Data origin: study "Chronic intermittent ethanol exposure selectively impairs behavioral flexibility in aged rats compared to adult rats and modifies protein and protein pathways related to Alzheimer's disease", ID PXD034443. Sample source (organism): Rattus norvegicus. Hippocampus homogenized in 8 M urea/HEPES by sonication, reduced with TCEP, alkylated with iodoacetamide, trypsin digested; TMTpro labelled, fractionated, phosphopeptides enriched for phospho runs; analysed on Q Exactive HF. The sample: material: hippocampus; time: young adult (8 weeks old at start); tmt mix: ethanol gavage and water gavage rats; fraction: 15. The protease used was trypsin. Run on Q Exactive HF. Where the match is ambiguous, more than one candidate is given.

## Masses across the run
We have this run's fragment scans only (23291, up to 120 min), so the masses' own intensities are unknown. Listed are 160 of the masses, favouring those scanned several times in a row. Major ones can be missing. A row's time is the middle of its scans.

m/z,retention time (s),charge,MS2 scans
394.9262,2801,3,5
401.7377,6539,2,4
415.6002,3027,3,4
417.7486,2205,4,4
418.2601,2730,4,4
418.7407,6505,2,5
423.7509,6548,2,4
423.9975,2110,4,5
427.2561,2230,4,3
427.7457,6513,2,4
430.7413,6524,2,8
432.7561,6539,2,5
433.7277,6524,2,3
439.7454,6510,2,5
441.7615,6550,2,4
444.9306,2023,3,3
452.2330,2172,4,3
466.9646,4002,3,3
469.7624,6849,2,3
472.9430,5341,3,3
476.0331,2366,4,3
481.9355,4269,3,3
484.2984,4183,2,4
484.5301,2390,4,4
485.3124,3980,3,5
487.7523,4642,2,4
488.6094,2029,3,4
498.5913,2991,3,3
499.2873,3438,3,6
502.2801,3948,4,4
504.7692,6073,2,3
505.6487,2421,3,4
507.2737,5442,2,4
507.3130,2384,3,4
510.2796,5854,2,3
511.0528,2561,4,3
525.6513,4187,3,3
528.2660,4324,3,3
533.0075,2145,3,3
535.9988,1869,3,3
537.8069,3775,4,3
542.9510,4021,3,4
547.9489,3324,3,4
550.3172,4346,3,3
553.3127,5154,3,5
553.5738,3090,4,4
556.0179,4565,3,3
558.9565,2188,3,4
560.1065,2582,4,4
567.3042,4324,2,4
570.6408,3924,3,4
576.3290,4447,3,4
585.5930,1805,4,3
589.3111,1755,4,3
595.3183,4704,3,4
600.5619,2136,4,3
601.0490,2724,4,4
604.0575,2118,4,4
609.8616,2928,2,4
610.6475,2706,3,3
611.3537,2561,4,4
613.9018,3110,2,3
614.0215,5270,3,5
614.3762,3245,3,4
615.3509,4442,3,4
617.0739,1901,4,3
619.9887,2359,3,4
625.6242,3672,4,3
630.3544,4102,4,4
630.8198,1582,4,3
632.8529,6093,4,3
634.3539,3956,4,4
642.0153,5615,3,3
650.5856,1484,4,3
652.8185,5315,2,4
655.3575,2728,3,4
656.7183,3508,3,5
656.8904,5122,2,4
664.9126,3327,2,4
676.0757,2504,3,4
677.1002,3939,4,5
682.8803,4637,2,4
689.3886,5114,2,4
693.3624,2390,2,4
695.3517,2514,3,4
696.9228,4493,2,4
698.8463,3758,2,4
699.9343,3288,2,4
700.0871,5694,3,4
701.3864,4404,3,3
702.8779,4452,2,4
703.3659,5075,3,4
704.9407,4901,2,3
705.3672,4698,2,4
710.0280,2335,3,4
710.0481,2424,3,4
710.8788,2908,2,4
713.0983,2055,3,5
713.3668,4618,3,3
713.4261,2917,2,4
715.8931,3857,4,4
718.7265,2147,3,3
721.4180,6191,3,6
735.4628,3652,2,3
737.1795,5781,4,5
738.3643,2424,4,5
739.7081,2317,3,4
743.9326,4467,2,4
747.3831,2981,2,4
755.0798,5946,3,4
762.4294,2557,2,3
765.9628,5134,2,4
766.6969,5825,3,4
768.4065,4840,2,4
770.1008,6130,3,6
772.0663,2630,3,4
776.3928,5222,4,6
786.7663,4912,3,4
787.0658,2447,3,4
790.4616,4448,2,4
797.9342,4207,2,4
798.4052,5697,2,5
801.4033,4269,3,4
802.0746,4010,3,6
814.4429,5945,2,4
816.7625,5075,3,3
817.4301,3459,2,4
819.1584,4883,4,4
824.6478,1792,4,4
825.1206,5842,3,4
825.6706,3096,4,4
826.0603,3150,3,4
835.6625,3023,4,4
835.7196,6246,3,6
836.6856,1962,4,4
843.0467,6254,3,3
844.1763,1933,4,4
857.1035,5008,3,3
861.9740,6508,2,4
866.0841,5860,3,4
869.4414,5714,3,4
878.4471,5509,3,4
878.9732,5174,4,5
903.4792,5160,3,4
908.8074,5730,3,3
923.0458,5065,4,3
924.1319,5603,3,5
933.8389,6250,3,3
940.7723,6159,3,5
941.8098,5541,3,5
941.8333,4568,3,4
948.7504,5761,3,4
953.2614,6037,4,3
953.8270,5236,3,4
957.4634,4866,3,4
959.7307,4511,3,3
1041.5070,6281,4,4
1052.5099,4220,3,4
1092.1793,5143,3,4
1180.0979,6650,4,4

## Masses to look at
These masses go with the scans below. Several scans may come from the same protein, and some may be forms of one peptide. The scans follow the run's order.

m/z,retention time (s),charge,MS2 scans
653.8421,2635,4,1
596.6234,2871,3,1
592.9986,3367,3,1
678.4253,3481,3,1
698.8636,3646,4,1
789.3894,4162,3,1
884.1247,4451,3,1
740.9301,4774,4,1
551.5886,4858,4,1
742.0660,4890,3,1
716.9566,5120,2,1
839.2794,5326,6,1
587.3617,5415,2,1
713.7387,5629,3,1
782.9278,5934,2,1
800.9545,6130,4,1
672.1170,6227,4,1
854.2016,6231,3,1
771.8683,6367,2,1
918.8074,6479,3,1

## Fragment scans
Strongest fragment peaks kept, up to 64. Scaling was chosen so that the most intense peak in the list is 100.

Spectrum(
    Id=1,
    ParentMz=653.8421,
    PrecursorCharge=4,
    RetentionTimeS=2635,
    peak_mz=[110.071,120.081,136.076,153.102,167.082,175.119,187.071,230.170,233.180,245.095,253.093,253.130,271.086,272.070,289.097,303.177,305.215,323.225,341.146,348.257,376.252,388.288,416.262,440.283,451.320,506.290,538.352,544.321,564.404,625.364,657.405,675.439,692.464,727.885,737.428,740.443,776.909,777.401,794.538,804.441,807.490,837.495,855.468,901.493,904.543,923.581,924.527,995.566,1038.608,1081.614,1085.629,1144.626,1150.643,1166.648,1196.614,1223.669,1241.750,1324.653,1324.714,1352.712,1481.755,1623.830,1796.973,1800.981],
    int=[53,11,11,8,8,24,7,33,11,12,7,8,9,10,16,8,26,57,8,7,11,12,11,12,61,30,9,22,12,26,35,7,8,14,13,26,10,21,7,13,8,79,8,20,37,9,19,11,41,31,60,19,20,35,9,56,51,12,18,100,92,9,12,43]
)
First choice: [+304.2071]-GK[+304.2071]EDEGEEAASPM[+15.9949]LQIQR
Estimated confidence: almost certain, 99%
Fragment matches: y(7)-CH4SO = 837.50, b(4) = 1038.61, y(5) = 657.41, tag ion = 305.22, y(6)-CH4SO = 740.44, y(1) = 175.12, y(4) = 544.32, b(9) 2+ = 777.40, y(7) = 901.49, y(8)-CH4SO = 924.53, y(6) = 804.44, y(9)-CH4SO = 995.57, y(3) = 416.26, b(3) = 923.58, y(2) = 303.18, b(2) = 794.54

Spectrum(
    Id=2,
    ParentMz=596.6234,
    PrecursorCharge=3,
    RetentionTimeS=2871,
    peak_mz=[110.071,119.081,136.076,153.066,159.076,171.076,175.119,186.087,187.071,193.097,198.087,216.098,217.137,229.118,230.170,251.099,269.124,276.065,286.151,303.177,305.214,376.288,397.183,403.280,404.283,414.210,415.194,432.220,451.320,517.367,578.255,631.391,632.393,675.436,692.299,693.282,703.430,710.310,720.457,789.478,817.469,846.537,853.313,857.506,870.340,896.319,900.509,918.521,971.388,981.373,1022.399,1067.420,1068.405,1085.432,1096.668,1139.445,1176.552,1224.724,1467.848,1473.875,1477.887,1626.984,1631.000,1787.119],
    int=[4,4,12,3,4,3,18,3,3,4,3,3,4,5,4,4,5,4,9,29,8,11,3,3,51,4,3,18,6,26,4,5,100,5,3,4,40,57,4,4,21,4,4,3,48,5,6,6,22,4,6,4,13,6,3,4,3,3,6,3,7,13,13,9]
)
First choice: [+304.2071]-VLDANTC[+57.0215]DYEQR
Estimated confidence: almost certain, 99%
Fragment matches: b(3) = 632.39, y(5) = 710.31, b(1) = 404.28, y(6) = 870.34, b(4) = 703.43, y(2) = 303.18, b(2) = 517.37, y(7) = 971.39, b(5) = 817.47, y(3) = 432.22, y(1) = 175.12, y(8)-NH3 = 1068.41, imm. Y = 136.08, a(1) = 376.29, y(2)-NH3 = 286.15, tag ion = 305.21, b(6) = 918.52, b(6)-H2O = 900.51, y(8) = 1085.43, int. LD = 229.12, a(4) = 675.44, y(3)-H2O = 414.21, int. C[+57.0215]D = 276.07, y(6)-NH3 = 853.31, y(5)-NH3 = 693.28, y(4)-NH3 = 578.26, y(8)-H2O = 1067.42, y(9)-NH3 = 1139.45, int. DA-CO = 159.08, a(5) = 789.48, int. AN = 186.09, int. NT = 216.10, int. NT-H2O = 198.09, int. DA = 187.07, y(5)-H2O = 692.30, y(3)-NH3 = 415.19, b(8)-NH3 = 1176.55

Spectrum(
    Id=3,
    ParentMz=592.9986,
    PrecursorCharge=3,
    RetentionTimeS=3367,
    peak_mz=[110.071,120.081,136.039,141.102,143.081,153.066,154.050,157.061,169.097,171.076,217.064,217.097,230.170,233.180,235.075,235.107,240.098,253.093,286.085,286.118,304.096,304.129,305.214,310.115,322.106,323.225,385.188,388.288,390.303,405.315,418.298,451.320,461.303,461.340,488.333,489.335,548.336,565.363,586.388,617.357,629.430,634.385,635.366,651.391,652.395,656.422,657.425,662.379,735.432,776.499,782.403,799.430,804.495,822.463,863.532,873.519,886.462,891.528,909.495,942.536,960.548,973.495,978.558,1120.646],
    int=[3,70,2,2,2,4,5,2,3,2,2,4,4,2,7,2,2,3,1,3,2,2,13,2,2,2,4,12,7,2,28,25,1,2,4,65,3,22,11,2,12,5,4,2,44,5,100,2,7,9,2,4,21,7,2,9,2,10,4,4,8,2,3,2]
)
First choice: [+304.2071]-IAPAFSSM[+15.9949]SNK[+304.2071]
Estimated confidence: almost certain, 99%
Fragment matches: b(4) = 657.43, imm. F = 120.08, b(2) = 489.34, y(3) = 652.40, b(1) = 418.30, y(1) = 451.32, y(2) = 565.36, b(5) = 804.50, tag ion = 305.21, a(4) = 629.43, b(3) = 586.39, b(6) = 891.53, a(5) = 776.50, b(6)-H2O = 873.52, b(7)-H2O = 960.55, int. SM[+15.9949] = 235.08, a(1) = 390.30, y(4)-CH4SO = 735.43, y(5)-CH4SO = 822.46, y(3)-H2O = 634.39, y(3)-NH3 = 635.37, y(4) = 799.43, y(6)-CH4SO = 909.50, int. FS-H2O = 217.10, y(2)-NH3 = 548.34, b(7) = 978.56, int. AP = 169.10, y(5) = 886.46, a(6) = 863.53, int. SSM[+15.9949] = 322.11, int. SM[+15.9949]-H2O = 217.06, int. SSM[+15.9949]-H2O = 304.10, y(4)-NH3 = 782.40, int. AP-CO = 141.10, y(6) = 973.50, int. FS = 235.11, a(2) = 461.34

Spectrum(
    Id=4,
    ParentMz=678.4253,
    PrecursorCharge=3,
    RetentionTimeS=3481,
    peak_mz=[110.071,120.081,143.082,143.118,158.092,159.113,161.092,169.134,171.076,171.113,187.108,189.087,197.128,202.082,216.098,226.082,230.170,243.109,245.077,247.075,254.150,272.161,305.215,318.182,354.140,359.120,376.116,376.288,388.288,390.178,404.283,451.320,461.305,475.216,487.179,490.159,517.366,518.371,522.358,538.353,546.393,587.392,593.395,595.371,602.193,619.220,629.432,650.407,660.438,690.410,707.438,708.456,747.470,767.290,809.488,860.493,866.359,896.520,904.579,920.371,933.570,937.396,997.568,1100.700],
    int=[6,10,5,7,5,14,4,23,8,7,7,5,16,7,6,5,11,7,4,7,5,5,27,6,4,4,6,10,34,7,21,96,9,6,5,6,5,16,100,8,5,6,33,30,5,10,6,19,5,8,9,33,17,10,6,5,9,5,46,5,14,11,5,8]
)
First choice: SVSNLK[+304.2071]PVPVIGSK[+304.2071]
Estimated confidence: almost certain, 99%
Fragment matches: y(1) = 451.32, y(6) = 904.58, y(4) = 708.46, y(3) = 595.37, tag ion = 305.22, int. SNLK[+304.2071] = 747.47, b(6) = 933.57, a(2) = 159.11, y(2) = 538.35, y(8) = 1100.70, b(2) = 187.11, int. K[+304.2071]PV = 629.43, int. NLK[+304.2071] = 660.44

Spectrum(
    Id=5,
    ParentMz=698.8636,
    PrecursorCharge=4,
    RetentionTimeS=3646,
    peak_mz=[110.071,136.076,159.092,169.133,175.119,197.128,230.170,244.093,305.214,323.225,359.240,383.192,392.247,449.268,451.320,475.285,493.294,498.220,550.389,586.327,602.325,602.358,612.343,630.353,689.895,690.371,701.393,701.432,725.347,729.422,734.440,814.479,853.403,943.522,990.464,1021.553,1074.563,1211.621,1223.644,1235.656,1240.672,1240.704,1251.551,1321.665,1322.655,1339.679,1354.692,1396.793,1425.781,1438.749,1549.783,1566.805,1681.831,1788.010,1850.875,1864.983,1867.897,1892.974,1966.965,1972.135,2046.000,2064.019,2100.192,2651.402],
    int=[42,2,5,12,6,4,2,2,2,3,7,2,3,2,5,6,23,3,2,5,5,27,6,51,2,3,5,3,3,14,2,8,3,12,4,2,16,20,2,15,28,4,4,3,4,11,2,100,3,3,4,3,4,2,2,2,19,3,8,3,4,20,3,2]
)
First choice: [+304.2071]-STHVPVGEDQVQHMELVQDLAR
Estimated confidence: almost certain, 99%
Fragment matches: b(3) = 630.35, imm. H = 110.07, a(3) = 602.36, b(2) = 493.29, y(18) = 2064.02, y(10) = 1211.62, y(16) = 1867.90, y(9) = 1074.56, b(4) = 729.42, y(8) = 943.52, int. VP-CO = 169.13, y(11) = 1339.68, y(17) = 1966.97, y(7) = 814.48, y(3) = 359.24, y(1) = 175.12, b(3)-H2O = 612.34, b(2)-H2O = 475.29, y(5) = 602.33, y(6) = 701.39, y(13)-NH3 = 1549.78, y(14) = 1681.83, int. VP = 197.13, y(18)-H2O = 2046.00, y(11)-NH3 = 1322.66, int. PVGED = 498.22, y(11)-H2O = 1321.67, b(1) = 392.25, y(12) = 1438.75, y(13) = 1566.81, a(4) = 701.43, int. DQ = 244.09, int. PVGE = 383.19, b(10) = 1354.69, y(16)-NH3 = 1850.88, tag ion = 305.21

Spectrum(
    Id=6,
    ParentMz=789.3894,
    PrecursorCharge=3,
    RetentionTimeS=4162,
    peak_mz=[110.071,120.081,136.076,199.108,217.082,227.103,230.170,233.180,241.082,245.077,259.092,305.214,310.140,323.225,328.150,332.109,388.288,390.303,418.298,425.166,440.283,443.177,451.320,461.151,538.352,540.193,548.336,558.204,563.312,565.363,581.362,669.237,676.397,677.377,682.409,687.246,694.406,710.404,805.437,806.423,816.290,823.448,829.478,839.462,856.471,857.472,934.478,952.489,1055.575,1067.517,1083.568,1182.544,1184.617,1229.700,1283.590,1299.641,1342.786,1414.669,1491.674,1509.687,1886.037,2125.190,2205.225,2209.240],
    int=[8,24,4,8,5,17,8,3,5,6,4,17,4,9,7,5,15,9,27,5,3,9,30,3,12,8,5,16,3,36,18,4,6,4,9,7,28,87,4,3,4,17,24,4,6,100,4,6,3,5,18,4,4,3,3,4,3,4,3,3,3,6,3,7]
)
First choice: [+304.2071]-IYEFPETDDEEENK[+304.2071]
Estimated confidence: almost certain, 99%
Fragment matches: b(4) = 857.47, b(3) = 710.40, y(2) = 565.36, y(1) = 451.32, y(3) = 694.41, b(1) = 418.30, imm. F = 120.08, a(4) = 829.48, b(6) = 1083.57, b(2) = 581.36, tag ion = 305.21, y(4) = 823.45, int. PE = 227.10, int. PETDD = 558.20, a(3) = 682.41, int. PETD = 443.18, a(1) = 390.30, int. PE-CO = 199.11, int. PETDDE = 687.25, int. PET = 328.15, int. DE = 245.08, y(3)-H2O = 676.40, y(5) = 952.49, int. TDD = 332.11, int. EE-H2O = 241.08, y(6) = 1067.52, y(2)-NH3 = 548.34, int. TD = 217.08, imm. Y = 136.08, y(4)-H2O = 805.44, b(4)-H2O = 839.46, y(3)-NH3 = 677.38, int. EE = 259.09, y(7) = 1182.54, b(7) = 1184.62, y(5)-H2O = 934.48, b(9) = 1414.67, b(8) = 1299.64, int. PET-H2O = 310.14, y(8) = 1283.59, int. ETDD = 461.15, y(10) = 1509.69, y(4)-NH3 = 806.42, a(6) = 1055.58, y(10)-H2O = 1491.67

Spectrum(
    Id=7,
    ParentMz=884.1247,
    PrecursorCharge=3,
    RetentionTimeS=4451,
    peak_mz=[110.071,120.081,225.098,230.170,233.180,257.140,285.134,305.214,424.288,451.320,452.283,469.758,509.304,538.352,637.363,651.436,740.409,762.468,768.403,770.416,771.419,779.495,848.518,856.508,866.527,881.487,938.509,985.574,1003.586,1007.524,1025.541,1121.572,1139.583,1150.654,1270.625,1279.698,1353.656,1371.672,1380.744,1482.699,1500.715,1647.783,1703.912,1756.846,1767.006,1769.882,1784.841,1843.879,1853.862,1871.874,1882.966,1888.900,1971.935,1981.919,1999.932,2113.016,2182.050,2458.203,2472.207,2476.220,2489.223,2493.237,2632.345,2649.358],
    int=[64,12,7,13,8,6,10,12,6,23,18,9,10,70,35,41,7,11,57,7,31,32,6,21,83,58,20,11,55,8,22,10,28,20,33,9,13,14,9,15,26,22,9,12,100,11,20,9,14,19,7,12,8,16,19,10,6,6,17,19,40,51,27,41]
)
First choice: [+304.2071]-FGQMLGSNMTEFHSQISK[+304.2071]
Estimated confidence: almost certain, 99%
Fragment matches: y(5) = 866.53, y(2) = 538.35, imm. H = 110.07, b(5) = 881.49, b(4) = 768.40, y(6) = 1003.59, y(3) = 651.44, b(3) = 637.36, b(9) = 1270.63, y(4) = 779.50, b(8) = 1139.58, b(11) = 1500.72, y(1) = 451.32, b(7) = 1025.54, b(12) = 1647.78, b(13) = 1784.84, y(7) = 1150.65, b(6) = 938.51, b(15) = 1999.93, b(14) = 1871.87, b(1) = 452.28, b(15)-H2O = 1981.92, b(11)-H2O = 1482.70, b(10) = 1371.67, b(14)-H2O = 1853.86, b(10)-H2O = 1353.66, a(13) = 1756.85, imm. F = 120.08, tag ion = 305.21, y(6)-H2O = 985.57, y(13) = 1769.88, y(4)-NH3 = 762.47, b(2) = 509.30, b(16) = 2113.02, b(8)-H2O = 1121.57, int. FH = 285.13, y(9) = 1380.74, y(8) = 1279.70, a(14) = 1843.88, a(15) = 1971.94, a(4) = 740.41, int. HS = 225.10, y(14) = 1882.97, a(1) = 424.29, y(5)-H2O = 848.52, int. FH-CO = 257.14, b(17)-H2O = 2182.05

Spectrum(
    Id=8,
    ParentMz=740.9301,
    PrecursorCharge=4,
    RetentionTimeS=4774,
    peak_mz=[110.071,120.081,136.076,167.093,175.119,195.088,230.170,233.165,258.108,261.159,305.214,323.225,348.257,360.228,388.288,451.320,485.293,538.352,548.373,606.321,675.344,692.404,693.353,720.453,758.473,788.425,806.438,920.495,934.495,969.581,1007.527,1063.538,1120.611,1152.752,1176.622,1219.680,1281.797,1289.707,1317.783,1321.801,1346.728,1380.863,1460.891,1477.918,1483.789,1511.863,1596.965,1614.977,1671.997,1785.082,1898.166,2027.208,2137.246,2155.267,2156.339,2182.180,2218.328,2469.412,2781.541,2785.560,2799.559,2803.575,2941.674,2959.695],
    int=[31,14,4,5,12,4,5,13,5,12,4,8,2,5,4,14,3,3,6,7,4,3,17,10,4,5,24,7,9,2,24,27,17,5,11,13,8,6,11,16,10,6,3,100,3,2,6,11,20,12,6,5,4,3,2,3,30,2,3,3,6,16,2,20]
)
First choice: [+304.2071]-WDSIQELLGHPVEK[+304.2071]PVVLHR
Estimated confidence: almost certain, 99%
Fragment matches: y(10) = 1477.92, imm. H = 110.07, b(6) = 1063.54, b(4) = 806.44, y(12) = 1672.00, b(3) = 693.35, y(13) = 1785.08, y(1) = 175.12, y(11) = 1614.98, b(7) = 1176.62, y(6) = 720.45, b(9) = 1346.73, b(5) = 934.50, y(8) = 1281.80, b(2) = 606.32, y(9) = 1380.86, y(11)-H2O = 1596.97, b(8) = 1289.71, y(14) = 1898.17, y(7) = 1152.75, b(4)-H2O = 788.43, int. QE = 258.11, int. GH-CO = 167.09, y(15) = 2027.21, tag ion = 305.21, y(16)-H2O = 2137.25, b(3)-H2O = 675.34, int. GH = 195.09, int. PVEK[+304.2071] = 758.47, y(10)-NH3 = 1460.89, y(16) = 2155.27, b(10) = 1483.79

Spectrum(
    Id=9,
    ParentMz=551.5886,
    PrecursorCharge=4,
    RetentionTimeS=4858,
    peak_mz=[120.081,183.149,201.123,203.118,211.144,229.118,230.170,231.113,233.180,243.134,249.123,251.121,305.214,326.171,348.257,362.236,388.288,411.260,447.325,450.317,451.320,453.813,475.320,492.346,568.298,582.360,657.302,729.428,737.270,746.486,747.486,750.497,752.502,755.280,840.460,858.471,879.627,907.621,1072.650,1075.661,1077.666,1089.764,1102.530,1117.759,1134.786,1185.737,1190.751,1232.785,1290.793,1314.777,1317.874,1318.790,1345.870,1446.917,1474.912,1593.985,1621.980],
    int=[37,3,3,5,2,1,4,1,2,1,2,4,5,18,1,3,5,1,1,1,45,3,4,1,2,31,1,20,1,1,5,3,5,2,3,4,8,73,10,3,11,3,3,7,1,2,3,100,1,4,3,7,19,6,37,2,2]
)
First choice: [+304.2071]-GLK[+304.2071]PLDIEFMK[+304.2071]
Estimated confidence: almost certain, 99%
Fragment matches: b(6) = 1232.79, b(3) = 907.62, y(1) = 451.32, b(8) = 1474.91, imm. F = 120.08, y(2) = 582.36, y(3) = 729.43, b(7) = 1345.87, int. PLD = 326.17, a(3) = 879.63, b(5) = 1117.76, a(8) = 1446.92, tag ion = 305.21, y(4) = 858.47, b(2) = 475.32, a(5) = 1089.76, int. LD-CO = 201.12, int. PL-CO = 183.15, b(1) = 362.24, a(7) = 1317.87, y(4)-H2O = 840.46, b(9) = 1621.98, int. PL = 211.14, int. PLDIE = 568.30, a(9) = 1593.99, int. IE = 243.13, int. LD = 229.12, a(2) = 447.33

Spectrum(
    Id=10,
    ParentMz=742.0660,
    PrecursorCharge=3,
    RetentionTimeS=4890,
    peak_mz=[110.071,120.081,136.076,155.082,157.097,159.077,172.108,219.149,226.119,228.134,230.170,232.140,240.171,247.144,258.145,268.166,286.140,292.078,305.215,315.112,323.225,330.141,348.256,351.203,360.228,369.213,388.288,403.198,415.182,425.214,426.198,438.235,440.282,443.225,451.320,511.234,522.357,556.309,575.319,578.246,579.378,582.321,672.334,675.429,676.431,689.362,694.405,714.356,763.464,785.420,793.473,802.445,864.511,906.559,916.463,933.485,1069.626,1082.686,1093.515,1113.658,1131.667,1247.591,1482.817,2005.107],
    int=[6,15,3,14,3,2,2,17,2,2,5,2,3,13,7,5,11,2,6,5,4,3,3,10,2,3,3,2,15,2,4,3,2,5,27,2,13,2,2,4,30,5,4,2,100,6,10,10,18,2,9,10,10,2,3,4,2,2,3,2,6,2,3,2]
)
First choice: FVLSGANIMC[+57.0215]PGLTSPGAK[+304.2071]
Estimated confidence: almost certain, 99%
Fragment matches: y(4) = 676.43, y(3) = 579.38, y(1) = 451.32, y(5) = 763.46, a(2) = 219.15, imm. F = 120.08, int. PG = 155.08, b(2) = 247.14, y(2) = 522.36, int. TSP = 286.14, b(8) = 802.45, y(6) = 864.51, int. LSG = 258.15, y(9) = 1131.67, tag ion = 305.22, b(7) = 689.36, int. PGL = 268.17, int. C[+57.0215]PG = 315.11, b(9) = 933.49, b(7)-NH3 = 672.33, int. SGAN = 330.14, b(9)-NH3 = 916.46, b(10) = 1093.52, int. PGLT = 369.21, b(3) = 360.23, b(12) = 1247.59, int. PGA = 226.12, y(9)-H2O = 1113.66, int. NI = 228.13, b(6) = 575.32, int. MC[+57.0215] = 292.08, b(8)-NH3 = 785.42

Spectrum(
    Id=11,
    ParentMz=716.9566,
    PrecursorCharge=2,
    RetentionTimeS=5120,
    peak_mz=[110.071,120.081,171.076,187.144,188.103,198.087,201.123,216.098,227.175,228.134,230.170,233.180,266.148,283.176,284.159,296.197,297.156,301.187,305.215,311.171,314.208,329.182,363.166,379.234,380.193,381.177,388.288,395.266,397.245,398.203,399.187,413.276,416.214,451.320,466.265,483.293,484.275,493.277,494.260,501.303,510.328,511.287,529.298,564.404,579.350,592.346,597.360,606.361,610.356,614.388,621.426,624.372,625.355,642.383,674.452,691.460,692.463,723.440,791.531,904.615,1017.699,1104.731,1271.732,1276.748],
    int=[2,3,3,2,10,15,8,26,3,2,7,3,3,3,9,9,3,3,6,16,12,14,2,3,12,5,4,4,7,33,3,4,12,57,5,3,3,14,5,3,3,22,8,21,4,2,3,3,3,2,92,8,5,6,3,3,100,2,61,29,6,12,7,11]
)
First choice: NTISLLVAGLK[+304.2071]
Estimated confidence: almost certain, 99%
Fragment matches: y(4) = 692.46, y(3) = 621.43, y(5) = 791.53, y(1) = 451.32, b(4)-H2O = 398.20, y(6) = 904.62, b(2) = 216.10, b(5)-H2O = 511.29, y(2) = 564.40, b(3)-H2O = 311.17, b(2)-H2O = 198.09, b(3) = 329.18, b(4) = 416.21, y(8) = 1104.73, int. ISL = 314.21, a(2) = 188.10, int. ISL-H2O = 296.20, int. IS = 201.12, b(6)-H2O = 624.37, b(5) = 529.30, b(6) = 642.38, tag ion = 305.22, y(7) = 1017.70, b(6)-NH3 = 625.36, int. SLLV = 413.28, int. LL = 227.18, y(4)-H2O = 674.45, a(3) = 301.19, a(5) = 501.30, b(4)-NH3 = 399.19, int. VAG = 228.13, a(6) = 614.39, b(7)-H2O = 723.44

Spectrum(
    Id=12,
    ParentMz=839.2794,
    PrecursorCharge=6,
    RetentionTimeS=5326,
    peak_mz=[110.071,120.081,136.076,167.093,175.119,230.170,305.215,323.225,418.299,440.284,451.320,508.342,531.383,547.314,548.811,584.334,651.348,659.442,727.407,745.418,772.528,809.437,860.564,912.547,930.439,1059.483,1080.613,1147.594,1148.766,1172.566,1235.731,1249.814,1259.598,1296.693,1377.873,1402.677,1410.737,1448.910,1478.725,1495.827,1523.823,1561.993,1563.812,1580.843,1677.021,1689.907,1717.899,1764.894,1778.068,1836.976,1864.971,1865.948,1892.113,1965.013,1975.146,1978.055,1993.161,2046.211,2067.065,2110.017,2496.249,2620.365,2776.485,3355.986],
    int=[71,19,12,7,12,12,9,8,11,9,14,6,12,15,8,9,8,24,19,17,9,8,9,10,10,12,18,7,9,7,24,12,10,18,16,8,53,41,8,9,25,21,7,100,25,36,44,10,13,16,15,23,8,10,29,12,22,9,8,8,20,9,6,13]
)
First choice: not identified

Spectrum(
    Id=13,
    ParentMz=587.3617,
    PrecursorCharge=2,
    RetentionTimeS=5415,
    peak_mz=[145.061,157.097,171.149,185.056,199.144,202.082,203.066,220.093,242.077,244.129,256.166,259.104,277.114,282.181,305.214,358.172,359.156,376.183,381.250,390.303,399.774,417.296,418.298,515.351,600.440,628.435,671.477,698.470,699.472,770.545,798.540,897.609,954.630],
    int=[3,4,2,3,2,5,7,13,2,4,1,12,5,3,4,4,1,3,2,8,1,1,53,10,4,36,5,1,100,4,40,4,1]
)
First choice: [+304.2071]-LPLAVVGSN
Estimated confidence: almost certain, 99%
Fragment matches: b(4) = 699.47, b(1) = 418.30, b(5) = 798.54, b(3) = 628.44, y(2) = 220.09, y(3)-H2O = 259.10, b(2) = 515.35, a(1) = 390.30, y(2)-NH3 = 203.07, y(2)-H2O = 202.08, y(3) = 277.11, a(4) = 671.48, int. VG = 157.10, tag ion = 305.21, a(5) = 770.55, y(4)-H2O = 358.17, b(6) = 897.61, a(3) = 600.44, int. VGS = 244.13, y(4) = 376.18, int. PLA = 282.18, int. GS = 145.06, int. PLAV = 381.25, int. VV-CO = 171.15, int. VV = 199.14, y(4)-NH3 = 359.16, b(7) = 954.63, int. VVG = 256.17

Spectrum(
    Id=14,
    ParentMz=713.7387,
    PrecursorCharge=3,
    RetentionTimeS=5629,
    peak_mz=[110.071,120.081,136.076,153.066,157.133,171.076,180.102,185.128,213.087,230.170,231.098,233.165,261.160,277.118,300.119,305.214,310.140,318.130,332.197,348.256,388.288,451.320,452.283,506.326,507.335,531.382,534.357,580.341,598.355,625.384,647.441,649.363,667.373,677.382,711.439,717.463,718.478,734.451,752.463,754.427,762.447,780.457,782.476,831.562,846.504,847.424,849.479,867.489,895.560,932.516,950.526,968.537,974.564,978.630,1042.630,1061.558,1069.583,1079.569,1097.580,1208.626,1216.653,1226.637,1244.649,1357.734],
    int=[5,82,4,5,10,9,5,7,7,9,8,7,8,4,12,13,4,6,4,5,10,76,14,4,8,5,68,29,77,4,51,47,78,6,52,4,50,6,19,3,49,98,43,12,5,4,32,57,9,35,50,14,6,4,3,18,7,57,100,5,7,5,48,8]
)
First choice: [+304.2071]-FQSISTEFLALM[+15.9949]K[+304.2071]
Estimated confidence: almost certain, 99%
Fragment matches: b(7) = 1097.58, b(4) = 780.46, imm. F = 120.08, b(3) = 667.37, y(2) = 598.36, y(1) = 451.32, y(2)-CH4SO = 534.36, b(5) = 867.49, b(7)-H2O = 1079.57, y(3) = 711.44, y(3)-CH4SO = 647.44, b(6)-H2O = 950.53, y(4)-CH4SO = 718.48, b(4)-H2O = 762.45, b(8) = 1244.65, b(3)-H2O = 649.36, y(4) = 782.48, b(5)-H2O = 849.48, b(2) = 580.34, a(4) = 752.46, b(6) = 968.54, b(1) = 452.28, tag ion = 305.21, y(5)-CH4SO = 831.56, int. STE-H2O = 300.12, int. LA-CO = 157.13, y(5) = 895.56, b(9) = 1357.73, int. FL = 261.16, int. TE = 231.10, a(8) = 1216.65, a(7) = 1069.58, int. FL-CO = 233.17, int. TE-H2O = 213.09, int. LA = 185.13, int. STE = 318.13, b(8)-H2O = 1226.64, int. EF = 277.12, y(6)-CH4SO = 978.63, int. FLA = 332.20, y(6) = 1042.63

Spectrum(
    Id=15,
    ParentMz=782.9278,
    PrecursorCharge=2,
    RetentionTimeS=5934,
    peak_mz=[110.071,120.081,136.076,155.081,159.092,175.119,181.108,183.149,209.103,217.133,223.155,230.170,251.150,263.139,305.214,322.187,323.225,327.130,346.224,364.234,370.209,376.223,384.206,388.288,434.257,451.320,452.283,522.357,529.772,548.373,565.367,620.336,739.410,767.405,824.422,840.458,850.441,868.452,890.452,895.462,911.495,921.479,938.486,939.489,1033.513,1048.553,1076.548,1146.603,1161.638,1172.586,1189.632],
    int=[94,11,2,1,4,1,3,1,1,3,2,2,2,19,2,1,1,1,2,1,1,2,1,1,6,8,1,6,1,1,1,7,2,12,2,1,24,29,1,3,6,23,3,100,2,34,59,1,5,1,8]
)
First choice: [+304.2071]-EWFTAHIIPF
Estimated confidence: almost certain, 99%
Fragment matches: b(5) = 939.49, imm. H = 110.07, b(6) = 1076.55, a(6) = 1048.55, b(4) = 868.45, b(4)-H2O = 850.44, b(5)-H2O = 921.48, y(2) = 263.14, b(3) = 767.41, imm. F = 120.08, b(7) = 1189.63, b(2) = 620.34, a(5) = 911.50, b(1) = 434.26, a(7) = 1161.64, imm. W = 159.09, int. AH-CO = 181.11, int. HI-CO = 223.16, tag ion = 305.21, y(3) = 376.22, int. HI = 251.15, a(3) = 739.41, int. AH = 209.10, a(4) = 840.46, int. AHI = 322.19, int. HII = 364.23, b(6)-H2O 2+ = 529.77

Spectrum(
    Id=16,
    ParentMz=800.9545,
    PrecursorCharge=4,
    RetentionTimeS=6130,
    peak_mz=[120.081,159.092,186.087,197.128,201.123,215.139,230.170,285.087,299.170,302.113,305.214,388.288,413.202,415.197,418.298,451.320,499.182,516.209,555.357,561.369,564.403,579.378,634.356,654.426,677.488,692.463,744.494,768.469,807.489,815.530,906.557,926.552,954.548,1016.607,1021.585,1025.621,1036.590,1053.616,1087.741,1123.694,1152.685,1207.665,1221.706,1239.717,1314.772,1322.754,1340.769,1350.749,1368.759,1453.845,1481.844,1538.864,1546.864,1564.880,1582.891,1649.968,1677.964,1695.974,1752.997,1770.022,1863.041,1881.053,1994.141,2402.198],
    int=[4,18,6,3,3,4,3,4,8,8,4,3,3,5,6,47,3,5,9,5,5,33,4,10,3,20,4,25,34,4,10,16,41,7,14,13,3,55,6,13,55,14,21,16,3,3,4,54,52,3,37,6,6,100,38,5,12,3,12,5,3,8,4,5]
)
First choice: [+304.2071]-LHVNWVVSELTLGQIWDVDLQK[+304.2071]
Estimated confidence: almost certain, 99%
Fragment matches: b(11)-H2O = 1564.88, b(6) = 1053.62, b(7) = 1152.69, b(9)-H2O = 1350.75, b(9) = 1368.76, y(1) = 451.32, b(5) = 954.55, b(11) = 1582.89, b(10) = 1481.84, y(4) = 807.49, y(2) = 579.38, b(4) = 768.47, b(8)-H2O = 1221.71, y(3) = 692.46, imm. W = 159.09, b(8) = 1239.72, a(5) = 926.55, y(6) = 1021.59, y(7) = 1207.67, a(6) = 1025.62, b(12)-H2O = 1677.96, b(13) = 1753.00, y(5) = 906.56, b(3) = 654.43, b(2) = 555.36, b(14) = 1881.05, int. LGQ = 299.17, int. WD = 302.11, b(1) = 418.30, int. GQ = 186.09, int. IWD = 415.20, y(2)-H2O = 561.37, int. WDVD = 516.21, a(9) = 1340.77, b(15) = 1994.14, int. LT = 215.14, tag ion = 305.21, b(6)-NH3 = 1036.59, a(10) = 1453.85, int. LT-H2O = 197.13, b(14)-H2O = 1863.04, b(12) = 1695.97

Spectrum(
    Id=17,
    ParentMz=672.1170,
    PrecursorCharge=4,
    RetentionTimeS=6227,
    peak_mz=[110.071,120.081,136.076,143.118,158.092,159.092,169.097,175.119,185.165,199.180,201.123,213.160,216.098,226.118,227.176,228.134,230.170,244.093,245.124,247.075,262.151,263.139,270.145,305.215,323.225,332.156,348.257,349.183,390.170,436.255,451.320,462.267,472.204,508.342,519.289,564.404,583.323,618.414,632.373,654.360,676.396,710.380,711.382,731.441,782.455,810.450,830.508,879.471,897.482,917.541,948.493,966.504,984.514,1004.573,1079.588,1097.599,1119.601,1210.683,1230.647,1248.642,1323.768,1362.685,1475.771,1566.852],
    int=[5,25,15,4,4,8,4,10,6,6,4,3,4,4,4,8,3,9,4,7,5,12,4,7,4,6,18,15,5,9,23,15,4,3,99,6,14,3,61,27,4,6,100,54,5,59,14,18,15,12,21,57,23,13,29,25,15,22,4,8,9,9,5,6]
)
First choice: [+304.2071]-MFAGVSSIILNEDSSVVLGISSR
Estimated confidence: almost certain, 99%
Fragment matches: b(4) = 711.38, y(5) = 519.29, y(6) = 632.37, b(5) = 810.45, b(7)-H2O = 966.50, y(7) = 731.44, b(8)-H2O = 1079.59, b(3) = 654.36, b(8) = 1097.60, imm. F = 120.08, b(7) = 984.51, b(9) = 1210.68, b(6)-H2O = 879.47, b(6) = 897.48, y(3) = 349.18, y(11) = 1119.60, y(4) = 462.27, y(8) = 830.51, b(2) = 583.32, y(10) = 1004.57, y(9) = 917.54, y(1) = 175.12, y(13) = 1362.69, b(10) = 1323.77, b(1) = 436.26, int. NE = 244.09, y(12) = 1248.64, int. LN = 228.13, tag ion = 305.22, b(12) = 1566.85, y(3)-NH3 = 332.16, int. II-CO = 199.18, int. VL-CO = 185.17, y(2) = 262.15, y(14) = 1475.77, a(5) = 782.46, int. SI = 201.12, int. II = 227.18, y(1)-NH3 = 158.09, int. NE-CO = 216.10, y(2)-NH3 = 245.12, int. LNED = 472.20, int. VL = 213.16

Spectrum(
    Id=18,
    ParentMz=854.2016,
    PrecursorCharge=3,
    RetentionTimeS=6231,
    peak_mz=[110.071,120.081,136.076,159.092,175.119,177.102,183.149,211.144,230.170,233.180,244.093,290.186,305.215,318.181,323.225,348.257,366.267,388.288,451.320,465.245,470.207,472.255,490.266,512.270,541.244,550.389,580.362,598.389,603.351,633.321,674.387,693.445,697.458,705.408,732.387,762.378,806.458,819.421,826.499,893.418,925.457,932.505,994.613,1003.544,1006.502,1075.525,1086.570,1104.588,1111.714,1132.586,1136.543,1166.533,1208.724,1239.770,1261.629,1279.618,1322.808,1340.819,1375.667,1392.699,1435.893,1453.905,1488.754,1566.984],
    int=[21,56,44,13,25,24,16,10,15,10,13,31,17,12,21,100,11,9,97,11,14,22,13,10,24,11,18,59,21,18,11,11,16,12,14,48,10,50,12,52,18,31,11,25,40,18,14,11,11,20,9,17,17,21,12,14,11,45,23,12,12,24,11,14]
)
First choice: [+304.2071]-K[+304.2071]NFIQTILTSLIEK[+304.2071]
Estimated confidence: almost certain, 99%
Fragment matches: y(1) = 451.32, imm. F = 120.08, b(6) = 1340.82, b(7) = 1453.91, b(5) = 1239.77, y(2) = 580.36, tag ion = 305.22, b(8) = 1566.98, int. FIQT = 490.27, b(7)-H2O = 1435.89, y(3) = 693.45, b(4) = 1111.71, y(6) = 994.61, b(6)-H2O = 1322.81

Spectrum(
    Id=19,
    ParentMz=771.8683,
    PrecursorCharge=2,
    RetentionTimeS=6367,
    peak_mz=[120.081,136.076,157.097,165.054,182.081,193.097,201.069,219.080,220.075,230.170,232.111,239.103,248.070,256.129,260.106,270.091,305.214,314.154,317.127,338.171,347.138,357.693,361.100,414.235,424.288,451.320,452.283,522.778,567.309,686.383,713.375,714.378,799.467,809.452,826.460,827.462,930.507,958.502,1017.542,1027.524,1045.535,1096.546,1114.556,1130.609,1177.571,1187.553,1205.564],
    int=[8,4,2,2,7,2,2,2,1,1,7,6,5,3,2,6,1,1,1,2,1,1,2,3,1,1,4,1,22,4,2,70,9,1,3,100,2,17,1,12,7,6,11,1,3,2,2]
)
First choice: no peptide assigned

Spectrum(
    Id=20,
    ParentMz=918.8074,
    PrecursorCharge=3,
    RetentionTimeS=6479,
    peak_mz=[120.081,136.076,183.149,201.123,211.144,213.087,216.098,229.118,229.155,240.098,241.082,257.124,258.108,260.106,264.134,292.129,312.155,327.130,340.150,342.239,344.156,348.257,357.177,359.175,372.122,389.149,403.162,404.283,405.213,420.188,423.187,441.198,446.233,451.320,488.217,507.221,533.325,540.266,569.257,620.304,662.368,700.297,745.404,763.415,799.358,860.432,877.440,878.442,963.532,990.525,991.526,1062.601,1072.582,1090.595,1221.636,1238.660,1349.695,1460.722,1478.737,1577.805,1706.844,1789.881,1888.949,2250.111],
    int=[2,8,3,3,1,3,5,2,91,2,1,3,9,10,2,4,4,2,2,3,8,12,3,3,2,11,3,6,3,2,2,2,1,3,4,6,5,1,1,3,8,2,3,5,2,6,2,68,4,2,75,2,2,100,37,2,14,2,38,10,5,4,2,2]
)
First choice: [+304.2071]-VEETDIVMQEVETVSQQYLPL
Estimated confidence: almost certain, 99%
Fragment matches: b(7) = 1090.60, y(2) = 229.16, b(6) = 991.53, b(5) = 878.44, b(10) = 1478.74, b(8) = 1221.64, b(9) = 1349.70, int. MQE = 389.15, b(11) = 1577.81, int. MQ = 260.11, int. QE = 258.11, int. SQQ = 344.16, b(3) = 662.37, imm. Y = 136.08, int. SQQY = 507.22, b(5)-H2O = 860.43, b(1) = 404.28, int. SQ = 216.10, b(4) = 763.42, b(2) = 533.33, b(12) = 1706.84, a(6) = 963.53, int. QY = 292.13, b(13)-H2O = 1789.88, int. VMQE = 488.22, int. QQ = 257.12, y(3) = 342.24, b(4)-H2O = 745.40, int. QEV = 357.18, int. VMQ = 359.18, int. TV = 201.12, int. QYL = 405.21, b(14)-H2O = 1888.95, int. QE-H2O = 240.10, b(10)-H2O = 1460.72, int. DI = 229.12, a(7) = 1062.60, int. QQY = 420.19, int. QY-CO = 264.13, b(7)-H2O = 1072.58, b(17) = 2250.11, y(2)-H2O = 211.14

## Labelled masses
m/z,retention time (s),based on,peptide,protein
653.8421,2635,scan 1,[+304.2071]-GK[+304.2071]EDEGEEAASPM[+15.9949]LQIQR,Dync1h1
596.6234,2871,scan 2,[+304.2071]-VLDANTC[+57.0215]DYEQR,Mark1 (or a close relative)
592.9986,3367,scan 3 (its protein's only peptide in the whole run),[+304.2071]-IAPAFSSM[+15.9949]SNK[+304.2071],Txnl1 (rests on one peptide)
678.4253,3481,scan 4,SVSNLK[+304.2071]PVPVIGSK[+304.2071],Sccpdh
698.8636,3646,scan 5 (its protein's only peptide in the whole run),[+304.2071]-STHVPVGEDQVQHMELVQDLAR,Wars2 (rests on one peptide)
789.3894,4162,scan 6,[+304.2071]-IYEFPETDDEEENK[+304.2071],Septin7
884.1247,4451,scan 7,[+304.2071]-FGQMLGSNMTEFHSQISK[+304.2071],Dync1h1
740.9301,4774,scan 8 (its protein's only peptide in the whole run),[+304.2071]-WDSIQELLGHPVEK[+304.2071]PVVLHR,Phaf1 (rests on one peptide)
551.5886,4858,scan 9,[+304.2071]-GLK[+304.2071]PLDIEFMK[+304.2071],Septin7
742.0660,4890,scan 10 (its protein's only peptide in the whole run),FVLSGANIMC[+57.0215]PGLTSPGAK[+304.2071],Mcts1 (rests on one peptide)
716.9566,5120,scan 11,NTISLLVAGLK[+304.2071],Dync1h1
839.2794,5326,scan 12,unknown,-
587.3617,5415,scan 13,[+304.2071]-LPLAVVGSN,Septin7
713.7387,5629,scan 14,[+304.2071]-FQSISTEFLALM[+15.9949]K[+304.2071],Dync1h1
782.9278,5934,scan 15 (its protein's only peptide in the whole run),[+304.2071]-EWFTAHIIPF,Ppt1 (rests on one peptide)
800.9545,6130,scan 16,[+304.2071]-LHVNWVVSELTLGQIWDVDLQK[+304.2071],Dync1h1
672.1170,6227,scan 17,[+304.2071]-MFAGVSSIILNEDSSVVLGISSR,Dync1h1
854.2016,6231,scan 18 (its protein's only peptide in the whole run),[+304.2071]-K[+304.2071]NFIQTILTSLIEK[+304.2071],Trrap (rests on one peptide)
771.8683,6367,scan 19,unknown,-
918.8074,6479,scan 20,[+304.2071]-VEETDIVMQEVETVSQQYLPL,Dync1h1

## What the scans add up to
- Scans 1, 7, 11, 14, 16, 17 and 20: 7 peptides of Cytoplasmic dynein 1 heavy chain 1 (Dync1h1, P38650). These scans cover residues 797-807, 1129-1146, 1418-1439, 1566-1578, 1655-1677, 2398-2415 and 3782-3802 of its 4644 residues.
- Scans 6, 9 and 13: 3 peptides of Septin-7 (Septin7, Q9WVC0). These scans cover residues 170-180, 221-234 and 243-251 of its 436 residues.